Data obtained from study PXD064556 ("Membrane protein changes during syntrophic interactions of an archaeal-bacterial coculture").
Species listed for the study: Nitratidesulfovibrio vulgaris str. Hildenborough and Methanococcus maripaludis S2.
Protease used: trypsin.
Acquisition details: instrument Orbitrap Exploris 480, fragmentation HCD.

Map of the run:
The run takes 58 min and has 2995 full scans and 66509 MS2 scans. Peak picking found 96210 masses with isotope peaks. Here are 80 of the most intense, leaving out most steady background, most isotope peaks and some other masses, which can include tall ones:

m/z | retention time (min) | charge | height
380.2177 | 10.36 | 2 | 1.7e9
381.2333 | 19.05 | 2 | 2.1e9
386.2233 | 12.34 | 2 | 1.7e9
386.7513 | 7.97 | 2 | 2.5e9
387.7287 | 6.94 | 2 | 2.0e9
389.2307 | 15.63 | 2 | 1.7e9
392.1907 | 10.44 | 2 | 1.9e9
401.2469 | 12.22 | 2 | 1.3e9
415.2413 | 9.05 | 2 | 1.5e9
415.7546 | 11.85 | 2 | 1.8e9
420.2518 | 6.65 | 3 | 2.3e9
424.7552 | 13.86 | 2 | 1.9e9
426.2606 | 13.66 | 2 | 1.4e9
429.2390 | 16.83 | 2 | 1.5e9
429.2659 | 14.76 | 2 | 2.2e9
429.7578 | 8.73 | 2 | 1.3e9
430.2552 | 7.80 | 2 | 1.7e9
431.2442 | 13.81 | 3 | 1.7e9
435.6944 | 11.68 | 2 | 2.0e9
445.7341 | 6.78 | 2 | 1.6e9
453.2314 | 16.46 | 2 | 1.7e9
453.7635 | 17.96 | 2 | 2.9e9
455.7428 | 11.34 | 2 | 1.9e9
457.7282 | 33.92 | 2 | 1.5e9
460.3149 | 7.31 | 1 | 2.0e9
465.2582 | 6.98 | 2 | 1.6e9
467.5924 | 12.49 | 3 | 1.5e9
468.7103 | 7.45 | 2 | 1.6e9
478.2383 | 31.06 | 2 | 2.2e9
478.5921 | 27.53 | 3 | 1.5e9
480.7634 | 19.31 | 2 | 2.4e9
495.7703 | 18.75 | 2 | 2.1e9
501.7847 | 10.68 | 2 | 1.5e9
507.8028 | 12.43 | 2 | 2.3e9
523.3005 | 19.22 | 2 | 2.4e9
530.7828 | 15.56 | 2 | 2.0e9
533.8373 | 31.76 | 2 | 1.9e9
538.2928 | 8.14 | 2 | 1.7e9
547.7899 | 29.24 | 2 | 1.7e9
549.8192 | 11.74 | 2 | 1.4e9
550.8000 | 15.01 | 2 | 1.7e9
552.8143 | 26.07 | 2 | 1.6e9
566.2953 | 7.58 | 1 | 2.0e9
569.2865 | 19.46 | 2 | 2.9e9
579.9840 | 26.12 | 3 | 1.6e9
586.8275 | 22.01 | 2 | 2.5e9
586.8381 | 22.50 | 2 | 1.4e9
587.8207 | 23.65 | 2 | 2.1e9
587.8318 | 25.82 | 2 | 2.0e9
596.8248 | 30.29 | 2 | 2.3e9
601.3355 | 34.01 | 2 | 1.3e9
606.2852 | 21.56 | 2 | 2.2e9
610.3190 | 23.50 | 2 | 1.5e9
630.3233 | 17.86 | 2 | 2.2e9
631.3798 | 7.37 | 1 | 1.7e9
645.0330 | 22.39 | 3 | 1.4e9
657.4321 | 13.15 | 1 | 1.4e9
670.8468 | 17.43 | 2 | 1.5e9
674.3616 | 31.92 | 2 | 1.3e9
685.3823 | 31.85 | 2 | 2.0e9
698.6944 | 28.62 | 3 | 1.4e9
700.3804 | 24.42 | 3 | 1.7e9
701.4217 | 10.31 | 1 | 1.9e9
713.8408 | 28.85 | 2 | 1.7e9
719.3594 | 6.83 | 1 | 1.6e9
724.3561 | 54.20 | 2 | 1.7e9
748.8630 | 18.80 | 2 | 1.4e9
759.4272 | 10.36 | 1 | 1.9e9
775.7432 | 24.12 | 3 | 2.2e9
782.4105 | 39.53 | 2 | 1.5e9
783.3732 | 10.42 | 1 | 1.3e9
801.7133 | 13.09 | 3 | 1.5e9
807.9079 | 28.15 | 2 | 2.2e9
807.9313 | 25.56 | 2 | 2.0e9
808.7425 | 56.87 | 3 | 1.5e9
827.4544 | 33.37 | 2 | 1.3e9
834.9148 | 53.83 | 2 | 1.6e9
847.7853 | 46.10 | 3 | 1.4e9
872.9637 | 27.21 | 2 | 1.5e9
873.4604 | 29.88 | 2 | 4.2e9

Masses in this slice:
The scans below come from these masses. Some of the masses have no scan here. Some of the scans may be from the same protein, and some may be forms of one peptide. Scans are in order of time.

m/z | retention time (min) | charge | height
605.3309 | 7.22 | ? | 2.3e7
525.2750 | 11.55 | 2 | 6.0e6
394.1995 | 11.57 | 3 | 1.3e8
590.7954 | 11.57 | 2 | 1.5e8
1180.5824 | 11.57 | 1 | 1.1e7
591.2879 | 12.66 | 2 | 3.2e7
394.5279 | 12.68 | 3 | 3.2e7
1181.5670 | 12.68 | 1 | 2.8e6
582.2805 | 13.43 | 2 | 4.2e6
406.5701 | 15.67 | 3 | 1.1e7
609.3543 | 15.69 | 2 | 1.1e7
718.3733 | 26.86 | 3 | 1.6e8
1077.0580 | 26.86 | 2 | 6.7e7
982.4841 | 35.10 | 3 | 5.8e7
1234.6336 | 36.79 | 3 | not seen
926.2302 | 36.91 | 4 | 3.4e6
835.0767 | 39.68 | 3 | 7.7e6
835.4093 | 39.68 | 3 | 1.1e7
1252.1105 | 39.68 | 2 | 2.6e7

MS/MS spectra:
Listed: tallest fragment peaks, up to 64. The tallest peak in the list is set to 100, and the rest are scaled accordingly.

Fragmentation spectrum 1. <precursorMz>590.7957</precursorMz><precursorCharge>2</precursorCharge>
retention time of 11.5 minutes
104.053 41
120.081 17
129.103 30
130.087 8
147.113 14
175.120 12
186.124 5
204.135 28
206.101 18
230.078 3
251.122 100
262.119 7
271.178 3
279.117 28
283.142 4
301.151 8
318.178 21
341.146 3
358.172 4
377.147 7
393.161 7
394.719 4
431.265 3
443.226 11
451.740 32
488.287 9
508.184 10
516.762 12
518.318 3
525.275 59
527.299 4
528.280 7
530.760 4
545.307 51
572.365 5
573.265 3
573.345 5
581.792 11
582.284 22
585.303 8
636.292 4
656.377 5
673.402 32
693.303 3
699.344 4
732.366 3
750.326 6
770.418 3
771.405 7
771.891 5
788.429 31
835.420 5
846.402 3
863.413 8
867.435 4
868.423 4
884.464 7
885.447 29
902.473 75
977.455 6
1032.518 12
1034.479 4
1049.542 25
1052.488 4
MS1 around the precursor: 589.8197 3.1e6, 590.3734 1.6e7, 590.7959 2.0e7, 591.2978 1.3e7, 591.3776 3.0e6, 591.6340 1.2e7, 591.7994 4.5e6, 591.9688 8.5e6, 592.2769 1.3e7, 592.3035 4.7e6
Annotated peaks:
104.053 → immonium M
120.081 → immonium F
129.103 → y1-H2O
130.087 → y1-NH3
147.113 → y1
186.124 → y2-H2O
204.135 → y2
230.078 → int ND
251.122 → a2
262.119 → int FN
279.117 → b2
301.151 → y3-NH3
318.178 → y3
358.172 → int NDK
377.147 → int FND
393.161 → b3
394.719 → y8 2+
431.265 → y4
443.226 → y9-NH3 2+
451.740 → y9 2+
488.287 → y5
508.184 → b4
516.762 → y10-NH3 2+
525.275 → y10 2+
528.280 → y6-NH3
545.307 → y6
581.792 → p-H2O 2+
582.284 → p-NH3 2+
656.377 → y7-NH3
673.402 → y7
693.303 → b6
750.326 → b7
770.418 → y8-H2O
771.405 → y8-NH3
788.429 → y8
835.420 → a8
863.413 → b8
884.464 → y9-H2O
885.447 → y9-NH3
902.473 → y9
977.455 → b9
1032.518 → y10-NH3
1034.479 → b10
1049.542 → y10
Suggested sequence: MFNDKGGINGK
Certainty: secure, 99%
Protein: High-affinity branched chain amino acid ABC transporter, periplasmic branched chain amino acid-binding protein (DVU_0547, Q72EN0, Nitratidesulfovibrio vulgaris)

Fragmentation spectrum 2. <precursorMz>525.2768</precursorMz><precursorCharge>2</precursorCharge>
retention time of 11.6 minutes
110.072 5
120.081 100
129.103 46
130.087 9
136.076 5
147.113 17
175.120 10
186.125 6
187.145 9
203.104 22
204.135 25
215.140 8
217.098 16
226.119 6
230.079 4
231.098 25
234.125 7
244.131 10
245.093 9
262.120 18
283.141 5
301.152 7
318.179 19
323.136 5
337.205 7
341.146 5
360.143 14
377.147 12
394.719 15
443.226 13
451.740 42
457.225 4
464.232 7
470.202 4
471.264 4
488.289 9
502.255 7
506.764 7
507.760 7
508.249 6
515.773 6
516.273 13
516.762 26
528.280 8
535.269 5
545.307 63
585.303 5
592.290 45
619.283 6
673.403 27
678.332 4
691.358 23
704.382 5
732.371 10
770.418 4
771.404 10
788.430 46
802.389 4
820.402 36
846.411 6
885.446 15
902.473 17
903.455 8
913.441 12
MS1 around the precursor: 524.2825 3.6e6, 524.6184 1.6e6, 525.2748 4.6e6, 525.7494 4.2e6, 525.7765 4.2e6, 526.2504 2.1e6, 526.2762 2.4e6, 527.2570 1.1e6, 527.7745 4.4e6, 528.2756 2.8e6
Compared with scan 1, this peptide measures about 131.04 Da lighter. The two peak together, so the shorter may have broken off the longer in the ion source. The peaks in common include scan 1's y3, y5, y6, y7, y8, y8 2+, y9 and y9 2+. Moved by the same mass: that scan's b3 to 262.120 (b2 here), b4 to 377.147 (b3 here), b7 to 619.283 (b6 here), b8 to 732.371 (b7 here), b9 to 846.411 (b8 here).
Annotated peaks:
120.081 → immonium F
129.103 → y1-H2O
130.087 → y1-NH3
147.113 → y1
186.125 → y2-H2O
204.135 → y2
230.079 → int ND
234.125 → a2
244.131 → int DK
245.093 → b2-NH3
262.120 → b2
301.152 → y3-NH3
318.179 → y3
337.205 → y7 2+
377.147 → b3
394.719 → y8 2+
443.226 → y9-NH3 2+
451.740 → y9 2+
488.289 → y5
516.273 → p-H2O 2+
516.762 → p-NH3 2+
528.280 → y6-NH3
545.307 → y6
619.283 → b6
673.403 → y7
732.371 → b7
770.418 → y8-H2O
771.404 → y8-NH3
788.430 → y8
846.411 → b8
885.446 → y9-NH3
902.473 → y9
Suggested sequence: FNDKGGINGK
Certainty: secure, 99%
Protein: High-affinity branched chain amino acid ABC transporter, periplasmic branched chain amino acid-binding protein (DVU_0547, Q72EN0, Nitratidesulfovibrio vulgaris)

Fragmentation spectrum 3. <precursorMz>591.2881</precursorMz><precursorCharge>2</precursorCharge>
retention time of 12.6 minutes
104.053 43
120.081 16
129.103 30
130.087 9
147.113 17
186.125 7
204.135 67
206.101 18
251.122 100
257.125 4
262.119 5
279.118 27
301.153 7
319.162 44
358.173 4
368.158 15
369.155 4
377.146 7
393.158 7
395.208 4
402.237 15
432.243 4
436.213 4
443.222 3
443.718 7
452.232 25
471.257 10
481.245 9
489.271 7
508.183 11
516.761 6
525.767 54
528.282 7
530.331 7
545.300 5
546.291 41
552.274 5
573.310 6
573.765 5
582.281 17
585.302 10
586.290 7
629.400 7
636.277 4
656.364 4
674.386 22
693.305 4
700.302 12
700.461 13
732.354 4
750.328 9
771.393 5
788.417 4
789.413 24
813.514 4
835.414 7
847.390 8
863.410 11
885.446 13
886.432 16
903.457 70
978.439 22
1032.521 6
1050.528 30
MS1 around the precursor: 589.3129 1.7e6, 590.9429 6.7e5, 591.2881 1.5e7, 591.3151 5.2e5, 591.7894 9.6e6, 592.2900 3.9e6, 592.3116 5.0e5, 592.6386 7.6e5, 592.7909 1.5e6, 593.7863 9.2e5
Compared with scan 1, this peptide measures about 0.98 Da heavier. Recurring here: scan 1's b2, b3, b4, b6, b7, b8, y1 and y2. Moved by the same mass: that scan's b9 to 978.439, y3 to 319.162, y4 to 432.243, y5 to 489.271, y6 to 546.291.
Annotated peaks:
104.053 → immonium M
120.081 → immonium F
129.103 → y1-H2O
130.087 → y1-NH3
147.113 → y1
186.125 → y2-H2O
204.135 → y2
251.122 → a2
262.119 → int FN
279.118 → b2
301.153 → y3-H2O
319.162 → y3
358.173 → int NDK
377.146 → int FND
393.158 → b3
395.208 → y8 2+
432.243 → y4
443.222 → y9-H2O 2+
443.718 → y9-NH3 2+
452.232 → y9 2+
489.271 → y5
508.183 → b4
516.761 → y10-H2O 2+
525.767 → y10 2+
546.291 → y6
582.281 → p-H2O 2+
674.386 → y7
693.305 → b6
750.328 → b7
789.413 → y8
835.414 → a8
863.410 → b8
885.446 → y9-H2O
886.432 → y9-NH3
903.457 → y9
978.439 → b9
1032.521 → y10-H2O
1050.528 → y10
Suggested sequence: MFNDKGGIN(deam)GK
Certainty: secure, 99%
Protein: High-affinity branched chain amino acid ABC transporter, periplasmic branched chain amino acid-binding protein (DVU_0547, Q72EN0, Nitratidesulfovibrio vulgaris)

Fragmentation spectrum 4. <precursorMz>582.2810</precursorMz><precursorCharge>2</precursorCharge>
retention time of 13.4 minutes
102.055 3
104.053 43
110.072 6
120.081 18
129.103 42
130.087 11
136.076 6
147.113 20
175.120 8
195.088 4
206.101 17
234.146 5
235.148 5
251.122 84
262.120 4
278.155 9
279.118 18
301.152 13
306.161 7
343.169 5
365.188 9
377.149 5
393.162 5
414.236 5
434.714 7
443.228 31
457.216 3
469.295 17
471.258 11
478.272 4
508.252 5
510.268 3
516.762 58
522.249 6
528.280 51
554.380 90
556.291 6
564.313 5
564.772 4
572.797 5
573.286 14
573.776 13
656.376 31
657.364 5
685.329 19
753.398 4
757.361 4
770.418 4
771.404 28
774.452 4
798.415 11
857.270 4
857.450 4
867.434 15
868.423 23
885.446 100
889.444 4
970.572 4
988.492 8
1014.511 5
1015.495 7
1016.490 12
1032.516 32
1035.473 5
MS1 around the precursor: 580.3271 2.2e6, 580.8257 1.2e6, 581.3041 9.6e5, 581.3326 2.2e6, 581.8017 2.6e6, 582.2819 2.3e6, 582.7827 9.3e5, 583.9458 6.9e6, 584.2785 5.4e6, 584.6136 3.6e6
Compared with scan 1, the neutral mass is about 17.03 Da lighter. Shared peaks include scan 1's b2, b3 and y1. Shifted by that mass: that scan's y3 to 301.152, y4 to 414.236, y5 to 471.258, y6 to 528.280, y7 to 656.376.
Annotated peaks:
104.053 → immonium M
120.081 → immonium F
129.103 → y1-H2O
130.087 → y1-NH3
147.113 → y1
251.122 → a2
262.120 → int FN
279.118 → b2
301.152 → y3
377.149 → int FND
393.162 → b3
414.236 → y4
434.714 → y9-NH3 2+
443.228 → y9 2+
471.258 → y5
508.252 → y10-NH3 2+
516.762 → y10 2+
528.280 → y6
656.376 → y7
753.398 → y8-H2O
771.404 → y8
867.434 → y9-H2O
868.423 → y9-NH3
885.446 → y9
1014.511 → y10-H2O
1015.495 → y10-NH3
1032.516 → y10
Suggested sequence: MFNDKGGIN(-nh3)GK
Certainty: favoured, 70%
Protein: High-affinity branched chain amino acid ABC transporter, periplasmic branched chain amino acid-binding protein (DVU_0547, Q72EN0, Nitratidesulfovibrio vulgaris), if the peptide is right

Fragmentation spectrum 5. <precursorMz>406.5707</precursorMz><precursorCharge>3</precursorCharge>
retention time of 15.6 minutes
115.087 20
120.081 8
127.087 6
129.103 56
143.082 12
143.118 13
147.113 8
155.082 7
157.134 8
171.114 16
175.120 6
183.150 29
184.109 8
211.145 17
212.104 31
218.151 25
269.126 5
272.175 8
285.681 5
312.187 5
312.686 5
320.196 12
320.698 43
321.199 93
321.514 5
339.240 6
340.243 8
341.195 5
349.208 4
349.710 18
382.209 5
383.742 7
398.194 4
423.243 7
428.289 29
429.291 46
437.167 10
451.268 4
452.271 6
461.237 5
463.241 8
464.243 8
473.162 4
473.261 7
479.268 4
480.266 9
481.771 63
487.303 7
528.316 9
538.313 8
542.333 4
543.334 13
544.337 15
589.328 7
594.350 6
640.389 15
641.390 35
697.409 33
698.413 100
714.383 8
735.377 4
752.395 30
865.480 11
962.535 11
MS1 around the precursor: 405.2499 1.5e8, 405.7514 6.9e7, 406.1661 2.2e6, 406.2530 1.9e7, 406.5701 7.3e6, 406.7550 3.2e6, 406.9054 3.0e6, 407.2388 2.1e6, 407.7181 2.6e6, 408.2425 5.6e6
Annotated peaks:
115.087 → a2
129.103 → y1-H2O
143.082 → b2
147.113 → y1
321.514 → y8 3+
461.237 → y4
473.261 → y8-NH3 2+
481.771 → y8 2+
538.313 → y9 2+
589.328 → y5
735.377 → y6-NH3
752.395 → y6
865.480 → y7
962.535 → y8
Suggested sequence: AALPIYKEANK
Certainty: secure, 99%
Protein: High-affinity branched chain amino acid ABC transporter, periplasmic branched chain amino acid-binding protein (DVU_0547, Q72EN0, Nitratidesulfovibrio vulgaris)

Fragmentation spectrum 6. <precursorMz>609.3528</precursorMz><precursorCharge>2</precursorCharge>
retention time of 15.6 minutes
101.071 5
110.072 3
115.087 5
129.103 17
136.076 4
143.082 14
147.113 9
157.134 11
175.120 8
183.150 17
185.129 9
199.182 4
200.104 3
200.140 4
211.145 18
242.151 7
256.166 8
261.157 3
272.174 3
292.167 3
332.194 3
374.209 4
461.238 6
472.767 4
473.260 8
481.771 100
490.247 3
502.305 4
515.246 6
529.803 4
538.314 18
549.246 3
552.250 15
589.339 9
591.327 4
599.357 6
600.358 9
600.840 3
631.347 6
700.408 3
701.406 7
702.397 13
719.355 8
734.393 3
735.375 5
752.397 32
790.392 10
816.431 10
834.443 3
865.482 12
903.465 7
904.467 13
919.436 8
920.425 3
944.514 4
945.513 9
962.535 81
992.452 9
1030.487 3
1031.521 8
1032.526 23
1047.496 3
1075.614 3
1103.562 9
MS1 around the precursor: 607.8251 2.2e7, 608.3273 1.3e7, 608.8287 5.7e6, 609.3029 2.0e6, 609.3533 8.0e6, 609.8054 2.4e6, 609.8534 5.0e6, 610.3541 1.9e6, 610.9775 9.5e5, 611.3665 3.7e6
The same neutral mass as scan 5, in a different charge state and at about the same time. Recurring here: scan 5's y1, y4, y5, y6, y7, y8, y8 2+ and y9 2+.
Annotated peaks:
115.087 → a2
129.103 → y1-H2O
136.076 → immonium Y
143.082 → b2
147.113 → y1
157.134 → int AL-CO
183.150 → int LP-CO
185.129 → int AL
211.145 → int LP
256.166 → b3
261.157 → y2
292.167 → int YK
332.194 → y3
374.209 → int PIY
461.238 → y4
472.767 → y8-H2O 2+
473.260 → y8-NH3 2+
481.771 → y8 2+
502.305 → int PIYK
529.803 → y9-NH3 2+
538.314 → y9 2+
589.339 → y5
600.840 → p-NH3 2+
631.347 → int PIYKE
734.393 → y6-H2O
735.375 → y6-NH3
752.397 → y6
865.482 → y7
945.513 → y8-NH3
962.535 → y8
1075.614 → y9
Suggested sequence: AALPIYKEANK
Certainty: secure, 99%
Protein: High-affinity branched chain amino acid ABC transporter, periplasmic branched chain amino acid-binding protein (DVU_0547, Q72EN0, Nitratidesulfovibrio vulgaris)
Probably mixed in: VAQEAGLDMQR [z=2] - y1 175.120, y4 549.246, y6 719.355, y7 790.392, y8 919.436, y9 1047.496

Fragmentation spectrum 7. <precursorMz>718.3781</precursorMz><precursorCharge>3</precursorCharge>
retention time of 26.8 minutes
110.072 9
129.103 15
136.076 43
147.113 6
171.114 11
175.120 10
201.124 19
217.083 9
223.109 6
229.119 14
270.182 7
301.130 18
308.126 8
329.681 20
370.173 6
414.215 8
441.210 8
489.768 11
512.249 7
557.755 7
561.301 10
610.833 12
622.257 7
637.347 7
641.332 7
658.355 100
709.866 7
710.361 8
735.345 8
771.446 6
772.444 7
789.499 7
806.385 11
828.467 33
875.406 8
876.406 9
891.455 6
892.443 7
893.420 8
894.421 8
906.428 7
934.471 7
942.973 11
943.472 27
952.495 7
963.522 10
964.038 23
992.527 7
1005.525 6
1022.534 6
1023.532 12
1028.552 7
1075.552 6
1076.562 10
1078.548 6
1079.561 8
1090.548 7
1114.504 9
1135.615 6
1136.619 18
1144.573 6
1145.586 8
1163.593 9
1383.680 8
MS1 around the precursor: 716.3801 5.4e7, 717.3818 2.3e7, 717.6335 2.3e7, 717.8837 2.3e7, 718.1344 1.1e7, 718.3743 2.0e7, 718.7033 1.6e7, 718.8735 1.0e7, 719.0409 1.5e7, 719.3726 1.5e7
Annotated peaks:
110.072 → immonium H
129.103 → y1-H2O
136.076 → immonium Y
147.113 → y1
171.114 → b2
201.124 → y2-NH3
229.119 → int DL
270.182 → b3
308.126 → int SYG
329.681 → y7 2+
370.173 → int PSAN
441.210 → int PSANA
512.249 → int PSANAA
561.301 → y6
641.332 → y7-NH3
658.355 → y7
771.446 → y8
828.467 → y9
1075.552 → b12
1078.548 → y11
1144.573 → b13-H2O
Suggested sequence: LGVPGAHSGDLASYGLPSANAAK
Certainty: probable, 90%
Protein: High-affinity branched chain amino acid ABC transporter, periplasmic branched chain amino acid-binding protein (DVU_0547, Q72EN0, Nitratidesulfovibrio vulgaris)

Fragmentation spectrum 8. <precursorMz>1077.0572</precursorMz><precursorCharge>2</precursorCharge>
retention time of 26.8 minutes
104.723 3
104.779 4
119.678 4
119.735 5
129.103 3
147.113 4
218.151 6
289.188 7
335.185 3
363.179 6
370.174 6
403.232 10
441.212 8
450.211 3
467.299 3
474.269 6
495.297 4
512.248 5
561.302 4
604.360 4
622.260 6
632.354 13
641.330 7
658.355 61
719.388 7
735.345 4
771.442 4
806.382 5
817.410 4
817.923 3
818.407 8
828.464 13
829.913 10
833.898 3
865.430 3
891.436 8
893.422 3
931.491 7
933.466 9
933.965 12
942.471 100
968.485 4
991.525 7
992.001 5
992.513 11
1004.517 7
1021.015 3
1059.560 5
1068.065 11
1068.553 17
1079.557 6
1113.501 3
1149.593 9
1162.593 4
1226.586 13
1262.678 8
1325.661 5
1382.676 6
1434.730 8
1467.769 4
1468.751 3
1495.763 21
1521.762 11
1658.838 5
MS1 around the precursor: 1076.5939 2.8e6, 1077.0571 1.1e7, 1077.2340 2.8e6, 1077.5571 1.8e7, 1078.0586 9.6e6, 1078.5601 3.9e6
The same neutral mass as scan 7, in a different charge state and at about the same time. The peaks in common include that scan's y1, y6, y7, y8 and y9.
Annotated peaks:
129.103 → y1-H2O
147.113 → y1
218.151 → y2
289.188 → y3
363.179 → int PGAH
370.174 → int PSAN
403.232 → y4
441.212 → int PSANA
450.211 → int PGAHS
467.299 → a6
474.269 → y5
495.297 → b6
512.248 → int PSANAA
561.302 → y6
604.360 → a7
632.354 → b7
641.330 → y7-NH3
658.355 → y7
719.388 → b8
771.442 → y8
828.464 → y9
829.913 → y17 2+
865.430 → y18 2+
891.436 → b10
933.466 → y20-H2O 2+
933.965 → y20-NH3 2+
942.471 → y20 2+
968.485 → b21 2+
991.525 → y10
992.001 → y21 2+
1004.517 → b11
1068.553 → p-NH3 2+
1149.593 → y12
1162.593 → b13
1262.678 → y13
1325.661 → b14
1382.676 → b15
1434.730 → y15
1467.769 → a16
1495.763 → b16
1521.762 → y16
Suggested sequence: LGVPGAHSGDLASYGLPSANAAK
Certainty: secure, 99%
Protein: High-affinity branched chain amino acid ABC transporter, periplasmic branched chain amino acid-binding protein (DVU_0547, Q72EN0, Nitratidesulfovibrio vulgaris)

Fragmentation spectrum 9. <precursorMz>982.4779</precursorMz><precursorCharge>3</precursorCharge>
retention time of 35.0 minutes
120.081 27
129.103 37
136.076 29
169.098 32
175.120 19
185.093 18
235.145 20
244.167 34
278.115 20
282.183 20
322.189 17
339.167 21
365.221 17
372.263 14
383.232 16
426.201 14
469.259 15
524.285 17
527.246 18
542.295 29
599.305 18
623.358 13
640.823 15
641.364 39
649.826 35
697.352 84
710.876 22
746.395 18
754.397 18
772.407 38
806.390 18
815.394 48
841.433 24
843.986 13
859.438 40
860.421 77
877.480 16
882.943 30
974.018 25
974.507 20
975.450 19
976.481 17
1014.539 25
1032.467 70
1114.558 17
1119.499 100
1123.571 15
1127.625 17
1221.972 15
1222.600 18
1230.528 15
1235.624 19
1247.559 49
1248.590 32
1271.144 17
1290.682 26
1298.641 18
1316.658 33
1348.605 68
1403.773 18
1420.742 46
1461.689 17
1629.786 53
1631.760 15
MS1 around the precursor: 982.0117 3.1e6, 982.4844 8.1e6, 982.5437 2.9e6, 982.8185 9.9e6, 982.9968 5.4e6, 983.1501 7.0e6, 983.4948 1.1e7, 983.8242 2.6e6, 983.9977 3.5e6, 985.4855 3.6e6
Annotated peaks:
120.081 → immonium F
136.076 → immonium Y
169.098 → int PA
175.120 → y1
185.093 → int SP
282.183 → int PAL
322.189 → y2
383.232 → int TPAL
426.201 → b4-NH3
469.259 → y3
524.285 → b5-H2O
542.295 → b5
599.305 → b12-H2O 2+
623.358 → b6-H2O
641.364 → b6
649.826 → b13-H2O 2+
697.352 → y5
754.397 → b7-H2O
772.407 → b7
806.390 → y14-H2O 2+
815.394 → y14 2+
841.433 → b8-H2O
859.438 → b8
860.421 → y6
975.450 → y7
976.481 → p-H2O 3+
1032.467 → y8
1114.558 → b11
1119.499 → y9
1230.528 → y10-NH3
1247.559 → y10
1298.641 → b13-H2O
1316.658 → b13
1348.605 → y11
1461.689 → y12
1629.786 → y14
Suggested sequence: EANKVVMSPSATTPALTQSGDYPMFFR
Certainty: secure, 99%
Protein: High-affinity branched chain amino acid ABC transporter, periplasmic branched chain amino acid-binding protein (DVU_0547, Q72EN0, Nitratidesulfovibrio vulgaris)

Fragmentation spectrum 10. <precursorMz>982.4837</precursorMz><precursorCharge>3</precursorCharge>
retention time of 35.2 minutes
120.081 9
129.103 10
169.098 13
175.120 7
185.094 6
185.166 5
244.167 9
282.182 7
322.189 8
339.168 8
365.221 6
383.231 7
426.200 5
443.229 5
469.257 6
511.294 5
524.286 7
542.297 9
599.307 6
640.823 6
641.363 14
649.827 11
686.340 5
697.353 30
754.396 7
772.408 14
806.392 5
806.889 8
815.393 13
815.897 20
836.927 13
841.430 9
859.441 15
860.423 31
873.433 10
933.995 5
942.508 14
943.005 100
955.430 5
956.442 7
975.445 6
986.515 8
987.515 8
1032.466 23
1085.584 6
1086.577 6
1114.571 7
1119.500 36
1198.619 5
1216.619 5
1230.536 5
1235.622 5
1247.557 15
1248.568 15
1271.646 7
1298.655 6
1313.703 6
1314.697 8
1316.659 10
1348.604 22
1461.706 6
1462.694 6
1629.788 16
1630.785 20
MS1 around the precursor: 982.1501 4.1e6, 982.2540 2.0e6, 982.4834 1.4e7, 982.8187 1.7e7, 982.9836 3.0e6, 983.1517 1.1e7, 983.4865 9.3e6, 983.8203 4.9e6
The same precursor as scan 9 and at about the same time. Shared peaks include that scan's y7, y8, y9, y10, y11, y12, y14 and y14 2+.
Annotated peaks:
120.081 → immonium F
169.098 → int PA
175.120 → y1
185.094 → int SP
282.182 → int PAL
322.189 → y2
383.231 → int TPAL
426.200 → b4-NH3
443.229 → b4
469.257 → y3
511.294 → int PALTQ
524.286 → b5-H2O
542.297 → b5
599.307 → b12-H2O 2+
641.363 → b6
649.827 → b13-H2O 2+
697.353 → y5
754.396 → b7-H2O
772.408 → b7
806.392 → y14-H2O 2+
806.889 → y14-NH3 2+
815.393 → y14 2+
815.897 → y14 2+ isotope
841.430 → b8-H2O
859.441 → b8
860.423 → y6
975.445 → y7
1032.466 → y8
1114.571 → b11
1119.500 → y9
1230.536 → y10-NH3
1247.557 → y10
1248.568 → y10 isotope
1298.655 → b13-H2O
1316.659 → b13
1348.604 → y11
1461.706 → y12
1629.788 → y14
1630.785 → y14 isotope
Suggested sequence: EANKVVMSPSATTPALTQSGDYPMFFR
Certainty: secure, 99%
Protein: High-affinity branched chain amino acid ABC transporter, periplasmic branched chain amino acid-binding protein (DVU_0547, Q72EN0, Nitratidesulfovibrio vulgaris)

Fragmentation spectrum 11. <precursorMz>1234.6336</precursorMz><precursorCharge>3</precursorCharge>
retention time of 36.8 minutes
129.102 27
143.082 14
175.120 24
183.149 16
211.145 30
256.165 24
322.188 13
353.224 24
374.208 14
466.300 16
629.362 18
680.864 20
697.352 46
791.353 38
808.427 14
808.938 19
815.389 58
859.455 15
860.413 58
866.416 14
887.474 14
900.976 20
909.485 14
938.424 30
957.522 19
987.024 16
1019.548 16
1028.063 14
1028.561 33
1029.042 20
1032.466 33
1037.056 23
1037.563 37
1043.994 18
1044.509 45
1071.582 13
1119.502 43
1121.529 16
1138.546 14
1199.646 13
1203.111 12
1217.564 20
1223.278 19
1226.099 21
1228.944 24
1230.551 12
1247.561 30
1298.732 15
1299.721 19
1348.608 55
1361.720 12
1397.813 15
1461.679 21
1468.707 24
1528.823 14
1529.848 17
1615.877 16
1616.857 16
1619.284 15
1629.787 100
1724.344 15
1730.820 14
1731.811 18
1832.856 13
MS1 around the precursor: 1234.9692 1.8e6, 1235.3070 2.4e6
Against scan 10, the neutral mass is about 756.45 Da heavier. The peaks in common include scan 10's y6, y8, y9, y10, y11, y12, y14 and y14 2+. Shifted by that mass: that scan's b5 to 1298.732 (b12 here), b6 to 1397.813 (b13 here), b8 to 1615.877 (b15 here).
Annotated peaks:
143.082 → b2
175.120 → y1
183.149 → int LP-CO
211.145 → int LP
256.165 → b3
322.188 → y2
353.224 → b4
374.208 → int PIY
466.300 → b5
629.362 → b6
697.352 → y5
815.389 → y14 2+
860.413 → y6
957.522 → b9
1028.063 → b20-H2O 2+
1028.561 → b20-NH3 2+
1032.466 → y8
1037.056 → b20 2+
1037.563 → b20 2+ isotope
1043.994 → y19 2+
1071.582 → b10
1119.502 → y9
1228.944 → p-NH3 3+
1247.561 → y10
1298.732 → b12
1348.608 → y11
1397.813 → b13
1461.679 → y12
1615.877 → b15
1629.787 → y14
1730.820 → y15
1731.811 → y15 isotope
Suggested sequence: AALPIYKEANKVVMSPSATTPALTQSGDYPMFFR
Certainty: secure, 99%
Protein: High-affinity branched chain amino acid ABC transporter, periplasmic branched chain amino acid-binding protein (DVU_0547, Q72EN0, Nitratidesulfovibrio vulgaris)

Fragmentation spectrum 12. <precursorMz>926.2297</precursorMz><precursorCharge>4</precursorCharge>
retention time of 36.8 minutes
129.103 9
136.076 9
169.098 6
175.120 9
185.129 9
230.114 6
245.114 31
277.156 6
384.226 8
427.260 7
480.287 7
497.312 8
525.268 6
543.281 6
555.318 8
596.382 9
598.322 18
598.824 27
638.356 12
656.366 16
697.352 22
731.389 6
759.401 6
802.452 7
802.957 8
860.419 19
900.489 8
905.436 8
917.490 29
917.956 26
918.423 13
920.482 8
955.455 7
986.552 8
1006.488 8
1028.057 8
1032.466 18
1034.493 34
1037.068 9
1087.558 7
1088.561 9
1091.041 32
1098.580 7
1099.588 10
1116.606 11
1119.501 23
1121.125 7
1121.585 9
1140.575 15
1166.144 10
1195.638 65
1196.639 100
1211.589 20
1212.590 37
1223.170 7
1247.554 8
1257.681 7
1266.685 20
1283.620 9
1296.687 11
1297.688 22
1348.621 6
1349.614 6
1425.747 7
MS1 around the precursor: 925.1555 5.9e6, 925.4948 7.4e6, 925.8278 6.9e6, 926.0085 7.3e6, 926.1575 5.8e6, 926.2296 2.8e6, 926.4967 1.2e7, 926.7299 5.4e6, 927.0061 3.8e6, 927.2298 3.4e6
The same neutral mass as scan 11, in a different charge state and at about the same time. Shared peaks include that scan's b20 2+, y1, y5, y6, y8, y9, y10 and y11.
Annotated peaks:
136.076 → immonium Y
175.120 → y1
697.352 → y5
860.419 → y6
900.489 → b17 2+
986.552 → b19 2+
1028.057 → b20-H2O 2+
1032.466 → y8
1037.068 → b20 2+
1119.501 → y9
1121.125 → b22 2+
1247.554 → y10
1348.621 → y11
1349.614 → y11 isotope
Suggested sequence: AALPIYKEANKVVMSPSATTPALTQSGDYPMFFR
Certainty: probable, 90%
Protein: High-affinity branched chain amino acid ABC transporter, periplasmic branched chain amino acid-binding protein (DVU_0547, Q72EN0, Nitratidesulfovibrio vulgaris)
Probably mixed in: IALEQTPPELAADIVDR [z=2] - b2 185.129, b4 427.260, b5 555.318, b6 656.366, y7 759.401, y10 1098.580, y11 1195.638, y12 1296.687

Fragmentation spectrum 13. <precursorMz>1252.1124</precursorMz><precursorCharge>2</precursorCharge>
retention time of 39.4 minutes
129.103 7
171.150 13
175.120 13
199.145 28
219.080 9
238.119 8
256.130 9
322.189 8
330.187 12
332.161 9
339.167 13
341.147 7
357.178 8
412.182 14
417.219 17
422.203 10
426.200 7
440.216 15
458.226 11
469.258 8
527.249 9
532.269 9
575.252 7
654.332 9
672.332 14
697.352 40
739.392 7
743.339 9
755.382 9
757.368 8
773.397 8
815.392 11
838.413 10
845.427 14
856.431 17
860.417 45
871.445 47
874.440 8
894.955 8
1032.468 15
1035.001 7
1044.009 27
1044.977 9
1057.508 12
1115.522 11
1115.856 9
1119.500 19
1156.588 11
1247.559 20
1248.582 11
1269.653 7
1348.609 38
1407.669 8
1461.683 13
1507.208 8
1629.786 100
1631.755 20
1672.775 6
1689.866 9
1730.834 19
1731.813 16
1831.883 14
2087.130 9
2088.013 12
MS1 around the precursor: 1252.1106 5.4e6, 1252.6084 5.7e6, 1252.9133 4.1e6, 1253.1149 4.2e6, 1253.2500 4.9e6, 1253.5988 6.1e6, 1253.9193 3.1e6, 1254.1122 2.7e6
Compared with scan 9, this peptide measures about 442.20 Da lighter. Shared peaks include that scan's y6, y8, y9, y10, y11, y12, y14 and y14 2+. Moved by the same mass: that scan's b13 to 874.440 (b9 here).
Annotated peaks:
171.150 → a2
175.120 → y1
199.145 → b2
219.080 → int MS
238.119 → int PSA-H2O
256.130 → int PSA
322.189 → y2
330.187 → b3
357.178 → int PSAT
417.219 → b4
458.226 → int PSATT
469.258 → y3
654.332 → b7-H2O
697.352 → y5
755.382 → b8-H2O
773.397 → b8
815.392 → y14 2+
856.431 → b9-H2O
860.417 → y6
874.440 → b9
1032.468 → y8
1035.001 → y19-H2O 2+
1044.009 → y19 2+
1119.500 → y9
1247.559 → y10
1348.609 → y11
1461.683 → y12
1629.786 → y14
1730.834 → y15
1831.883 → y16
Suggested sequence: VVMSPSATTPALTQSGDYPMFFR
Certainty: secure, 99%
Protein: High-affinity branched chain amino acid ABC transporter, periplasmic branched chain amino acid-binding protein (DVU_0547, Q72EN0, Nitratidesulfovibrio vulgaris)

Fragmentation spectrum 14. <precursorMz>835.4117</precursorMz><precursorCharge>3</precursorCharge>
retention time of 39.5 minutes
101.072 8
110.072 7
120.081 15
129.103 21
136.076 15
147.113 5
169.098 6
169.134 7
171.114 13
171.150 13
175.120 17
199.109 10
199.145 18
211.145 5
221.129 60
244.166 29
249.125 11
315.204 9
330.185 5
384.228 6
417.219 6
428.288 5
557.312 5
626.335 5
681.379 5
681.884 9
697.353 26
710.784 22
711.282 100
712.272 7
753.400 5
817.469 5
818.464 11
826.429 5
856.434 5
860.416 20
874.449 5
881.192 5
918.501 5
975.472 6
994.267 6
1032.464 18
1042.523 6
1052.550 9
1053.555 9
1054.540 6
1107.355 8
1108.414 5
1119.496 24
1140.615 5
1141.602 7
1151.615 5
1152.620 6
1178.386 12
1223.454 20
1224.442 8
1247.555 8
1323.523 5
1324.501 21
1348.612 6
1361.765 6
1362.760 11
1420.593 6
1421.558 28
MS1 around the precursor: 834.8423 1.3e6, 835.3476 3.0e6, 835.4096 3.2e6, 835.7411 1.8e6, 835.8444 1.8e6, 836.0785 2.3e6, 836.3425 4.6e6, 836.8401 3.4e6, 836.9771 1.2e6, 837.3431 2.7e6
Annotated peaks:
101.072 → immonium Q
120.081 → immonium F
136.076 → immonium Y
171.150 → a2
175.120 → y1
199.145 → b2
330.185 → b3
417.219 → b4
697.353 → y5
856.434 → b9-H2O
860.416 → y6
1032.464 → y8
1042.523 → b11
1119.496 → y9
1247.555 → y10
1348.612 → y11
Suggested sequence: VVMSPSATTPALTQSGDYPMFFR isolated at M+1
Certainty: secure, 99%
Protein: High-affinity branched chain amino acid ABC transporter, periplasmic branched chain amino acid-binding protein (DVU_0547, Q72EN0, Nitratidesulfovibrio vulgaris)

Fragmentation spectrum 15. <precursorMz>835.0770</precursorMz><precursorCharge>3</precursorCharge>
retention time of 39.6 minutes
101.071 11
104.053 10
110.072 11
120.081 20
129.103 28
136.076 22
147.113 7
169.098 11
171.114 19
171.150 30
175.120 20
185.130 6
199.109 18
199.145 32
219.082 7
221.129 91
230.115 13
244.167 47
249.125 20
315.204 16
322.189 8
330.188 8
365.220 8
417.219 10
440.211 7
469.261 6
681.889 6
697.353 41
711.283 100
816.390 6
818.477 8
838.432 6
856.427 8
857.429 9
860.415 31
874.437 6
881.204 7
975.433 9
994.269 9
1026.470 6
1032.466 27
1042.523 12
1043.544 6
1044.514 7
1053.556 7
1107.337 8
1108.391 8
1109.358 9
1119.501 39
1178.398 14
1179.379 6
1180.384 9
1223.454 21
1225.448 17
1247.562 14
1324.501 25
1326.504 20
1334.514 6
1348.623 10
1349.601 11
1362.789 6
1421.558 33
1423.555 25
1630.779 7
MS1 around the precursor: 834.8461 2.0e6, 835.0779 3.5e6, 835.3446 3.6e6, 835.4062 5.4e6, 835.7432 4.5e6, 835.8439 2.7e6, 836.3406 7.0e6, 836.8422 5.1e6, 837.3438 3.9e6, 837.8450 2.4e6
The same neutral mass as scan 13, in a different charge state and at about the same time. The peaks in common include scan 13's y1, y2, y3, y5, y6, y8, y9 and y10.
Annotated peaks:
101.071 → immonium Q
104.053 → immonium M
120.081 → immonium F
136.076 → immonium Y
171.150 → a2
175.120 → y1
199.145 → b2
322.189 → y2
330.188 → b3
417.219 → b4
469.261 → y3
697.353 → y5
856.427 → b9-H2O
860.415 → y6
874.437 → b9
975.433 → y7
1032.466 → y8
1042.523 → b11
1119.501 → y9
1247.562 → y10
Suggested sequence: VVMSPSATTPALTQSGDYPMFFR
Certainty: secure, 99%
Protein: High-affinity branched chain amino acid ABC transporter, periplasmic branched chain amino acid-binding protein (DVU_0547, Q72EN0, Nitratidesulfovibrio vulgaris)

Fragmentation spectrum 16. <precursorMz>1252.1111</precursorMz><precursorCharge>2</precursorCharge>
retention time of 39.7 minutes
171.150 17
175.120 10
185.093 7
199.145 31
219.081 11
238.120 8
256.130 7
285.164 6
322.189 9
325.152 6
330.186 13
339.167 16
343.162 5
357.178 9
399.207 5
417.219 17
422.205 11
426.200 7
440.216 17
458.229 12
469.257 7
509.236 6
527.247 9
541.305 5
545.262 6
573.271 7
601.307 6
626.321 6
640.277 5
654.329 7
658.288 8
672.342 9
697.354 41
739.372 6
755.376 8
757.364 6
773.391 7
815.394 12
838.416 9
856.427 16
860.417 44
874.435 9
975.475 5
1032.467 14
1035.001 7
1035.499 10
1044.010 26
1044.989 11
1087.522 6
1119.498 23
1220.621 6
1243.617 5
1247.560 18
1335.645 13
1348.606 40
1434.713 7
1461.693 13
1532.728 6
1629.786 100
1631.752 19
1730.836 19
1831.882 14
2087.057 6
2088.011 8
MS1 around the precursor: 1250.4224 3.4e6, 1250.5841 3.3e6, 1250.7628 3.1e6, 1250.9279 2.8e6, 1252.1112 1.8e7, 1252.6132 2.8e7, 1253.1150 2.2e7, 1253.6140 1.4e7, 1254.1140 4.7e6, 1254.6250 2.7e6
The same neutral mass as scan 15, at another charge and at about the same time. Recurring here: scan 15's y1, y2, y3, y5, y6, y8, y9 and y10.
Annotated peaks:
171.150 → a2
175.120 → y1
185.093 → int SP
199.145 → b2
219.081 → int MS
238.120 → int PSA-H2O
256.130 → int PSA
322.189 → y2
330.186 → b3
343.162 → int SPSA
357.178 → int PSAT
399.207 → b4-H2O
417.219 → b4
458.229 → int PSATT
469.257 → y3
601.307 → b6
654.329 → b7-H2O
672.342 → b7
697.354 → y5
755.376 → b8-H2O
773.391 → b8
815.394 → y14 2+
856.427 → b9-H2O
860.417 → y6
874.435 → b9
1032.467 → y8
1035.001 → y19-H2O 2+
1035.499 → y19-NH3 2+
1044.010 → y19 2+
1087.522 → y20 2+
1119.498 → y9
1247.560 → y10
1348.606 → y11
1461.693 → y12
1532.728 → y13
1629.786 → y14
1730.836 → y15
1831.882 → y16
Suggested sequence: VVMSPSATTPALTQSGDYPMFFR
Certainty: secure, 99%
Protein: High-affinity branched chain amino acid ABC transporter, periplasmic branched chain amino acid-binding protein (DVU_0547, Q72EN0, Nitratidesulfovibrio vulgaris)

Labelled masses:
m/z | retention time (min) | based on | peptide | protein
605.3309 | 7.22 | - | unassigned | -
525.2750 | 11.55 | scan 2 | FNDKGGINGK | High-affinity branched chain amino acid ABC transporter, periplasmic branched chain amino acid-binding protein (Q72EN0)
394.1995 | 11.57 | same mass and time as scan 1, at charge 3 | MFNDKGGINGK | High-affinity branched chain amino acid ABC transporter, periplasmic branched chain amino acid-binding protein (Q72EN0)
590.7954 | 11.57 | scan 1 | MFNDKGGINGK | High-affinity branched chain amino acid ABC transporter, periplasmic branched chain amino acid-binding protein (Q72EN0)
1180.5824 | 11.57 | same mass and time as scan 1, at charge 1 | MFNDKGGINGK | High-affinity branched chain amino acid ABC transporter, periplasmic branched chain amino acid-binding protein (Q72EN0)
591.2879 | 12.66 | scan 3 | MFNDKGGIN(deam)GK | High-affinity branched chain amino acid ABC transporter, periplasmic branched chain amino acid-binding protein (Q72EN0)
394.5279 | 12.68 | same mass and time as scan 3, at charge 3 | MFNDKGGIN(deam)GK | High-affinity branched chain amino acid ABC transporter, periplasmic branched chain amino acid-binding protein (Q72EN0)
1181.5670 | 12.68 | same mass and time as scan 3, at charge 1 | MFNDKGGIN(deam)GK | High-affinity branched chain amino acid ABC transporter, periplasmic branched chain amino acid-binding protein (Q72EN0)
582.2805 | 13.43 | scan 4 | MFNDKGGIN(-nh3)GK (uncertain) | High-affinity branched chain amino acid ABC transporter, periplasmic branched chain amino acid-binding protein (Q72EN0), if the peptide is right
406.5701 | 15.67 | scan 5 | AALPIYKEANK | High-affinity branched chain amino acid ABC transporter, periplasmic branched chain amino acid-binding protein (Q72EN0)
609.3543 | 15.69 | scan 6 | AALPIYKEANK | High-affinity branched chain amino acid ABC transporter, periplasmic branched chain amino acid-binding protein (Q72EN0)
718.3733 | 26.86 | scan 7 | LGVPGAHSGDLASYGLPSANAAK | High-affinity branched chain amino acid ABC transporter, periplasmic branched chain amino acid-binding protein (Q72EN0)
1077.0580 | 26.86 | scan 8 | LGVPGAHSGDLASYGLPSANAAK | High-affinity branched chain amino acid ABC transporter, periplasmic branched chain amino acid-binding protein (Q72EN0)
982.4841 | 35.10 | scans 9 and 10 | EANKVVMSPSATTPALTQSGDYPMFFR | High-affinity branched chain amino acid ABC transporter, periplasmic branched chain amino acid-binding protein (Q72EN0)
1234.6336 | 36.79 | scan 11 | AALPIYKEANKVVMSPSATTPALTQSGDYPMFFR | High-affinity branched chain amino acid ABC transporter, periplasmic branched chain amino acid-binding protein (Q72EN0)
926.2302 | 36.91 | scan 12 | AALPIYKEANKVVMSPSATTPALTQSGDYPMFFR | High-affinity branched chain amino acid ABC transporter, periplasmic branched chain amino acid-binding protein (Q72EN0)
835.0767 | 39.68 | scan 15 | VVMSPSATTPALTQSGDYPMFFR | High-affinity branched chain amino acid ABC transporter, periplasmic branched chain amino acid-binding protein (Q72EN0)
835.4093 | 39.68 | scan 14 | VVMSPSATTPALTQSGDYPMFFR isolated at M+1 | High-affinity branched chain amino acid ABC transporter, periplasmic branched chain amino acid-binding protein (Q72EN0)
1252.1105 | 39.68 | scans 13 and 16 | VVMSPSATTPALTQSGDYPMFFR | High-affinity branched chain amino acid ABC transporter, periplasmic branched chain amino acid-binding protein (Q72EN0)

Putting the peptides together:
- Scans 1, 2, 3, 5, 6, 7, 8, 9, 10, 11, 12, 13, 14, 15 and 16: 7 peptides of High-affinity branched chain amino acid ABC transporter, periplasmic branched chain amino acid-binding protein (DVU_0547, Q72EN0, Nitratidesulfovibrio vulgaris). These scans cover residues 30-52, 57-67 and 109-142 of its 372 residues. Scan 4 may belong here too.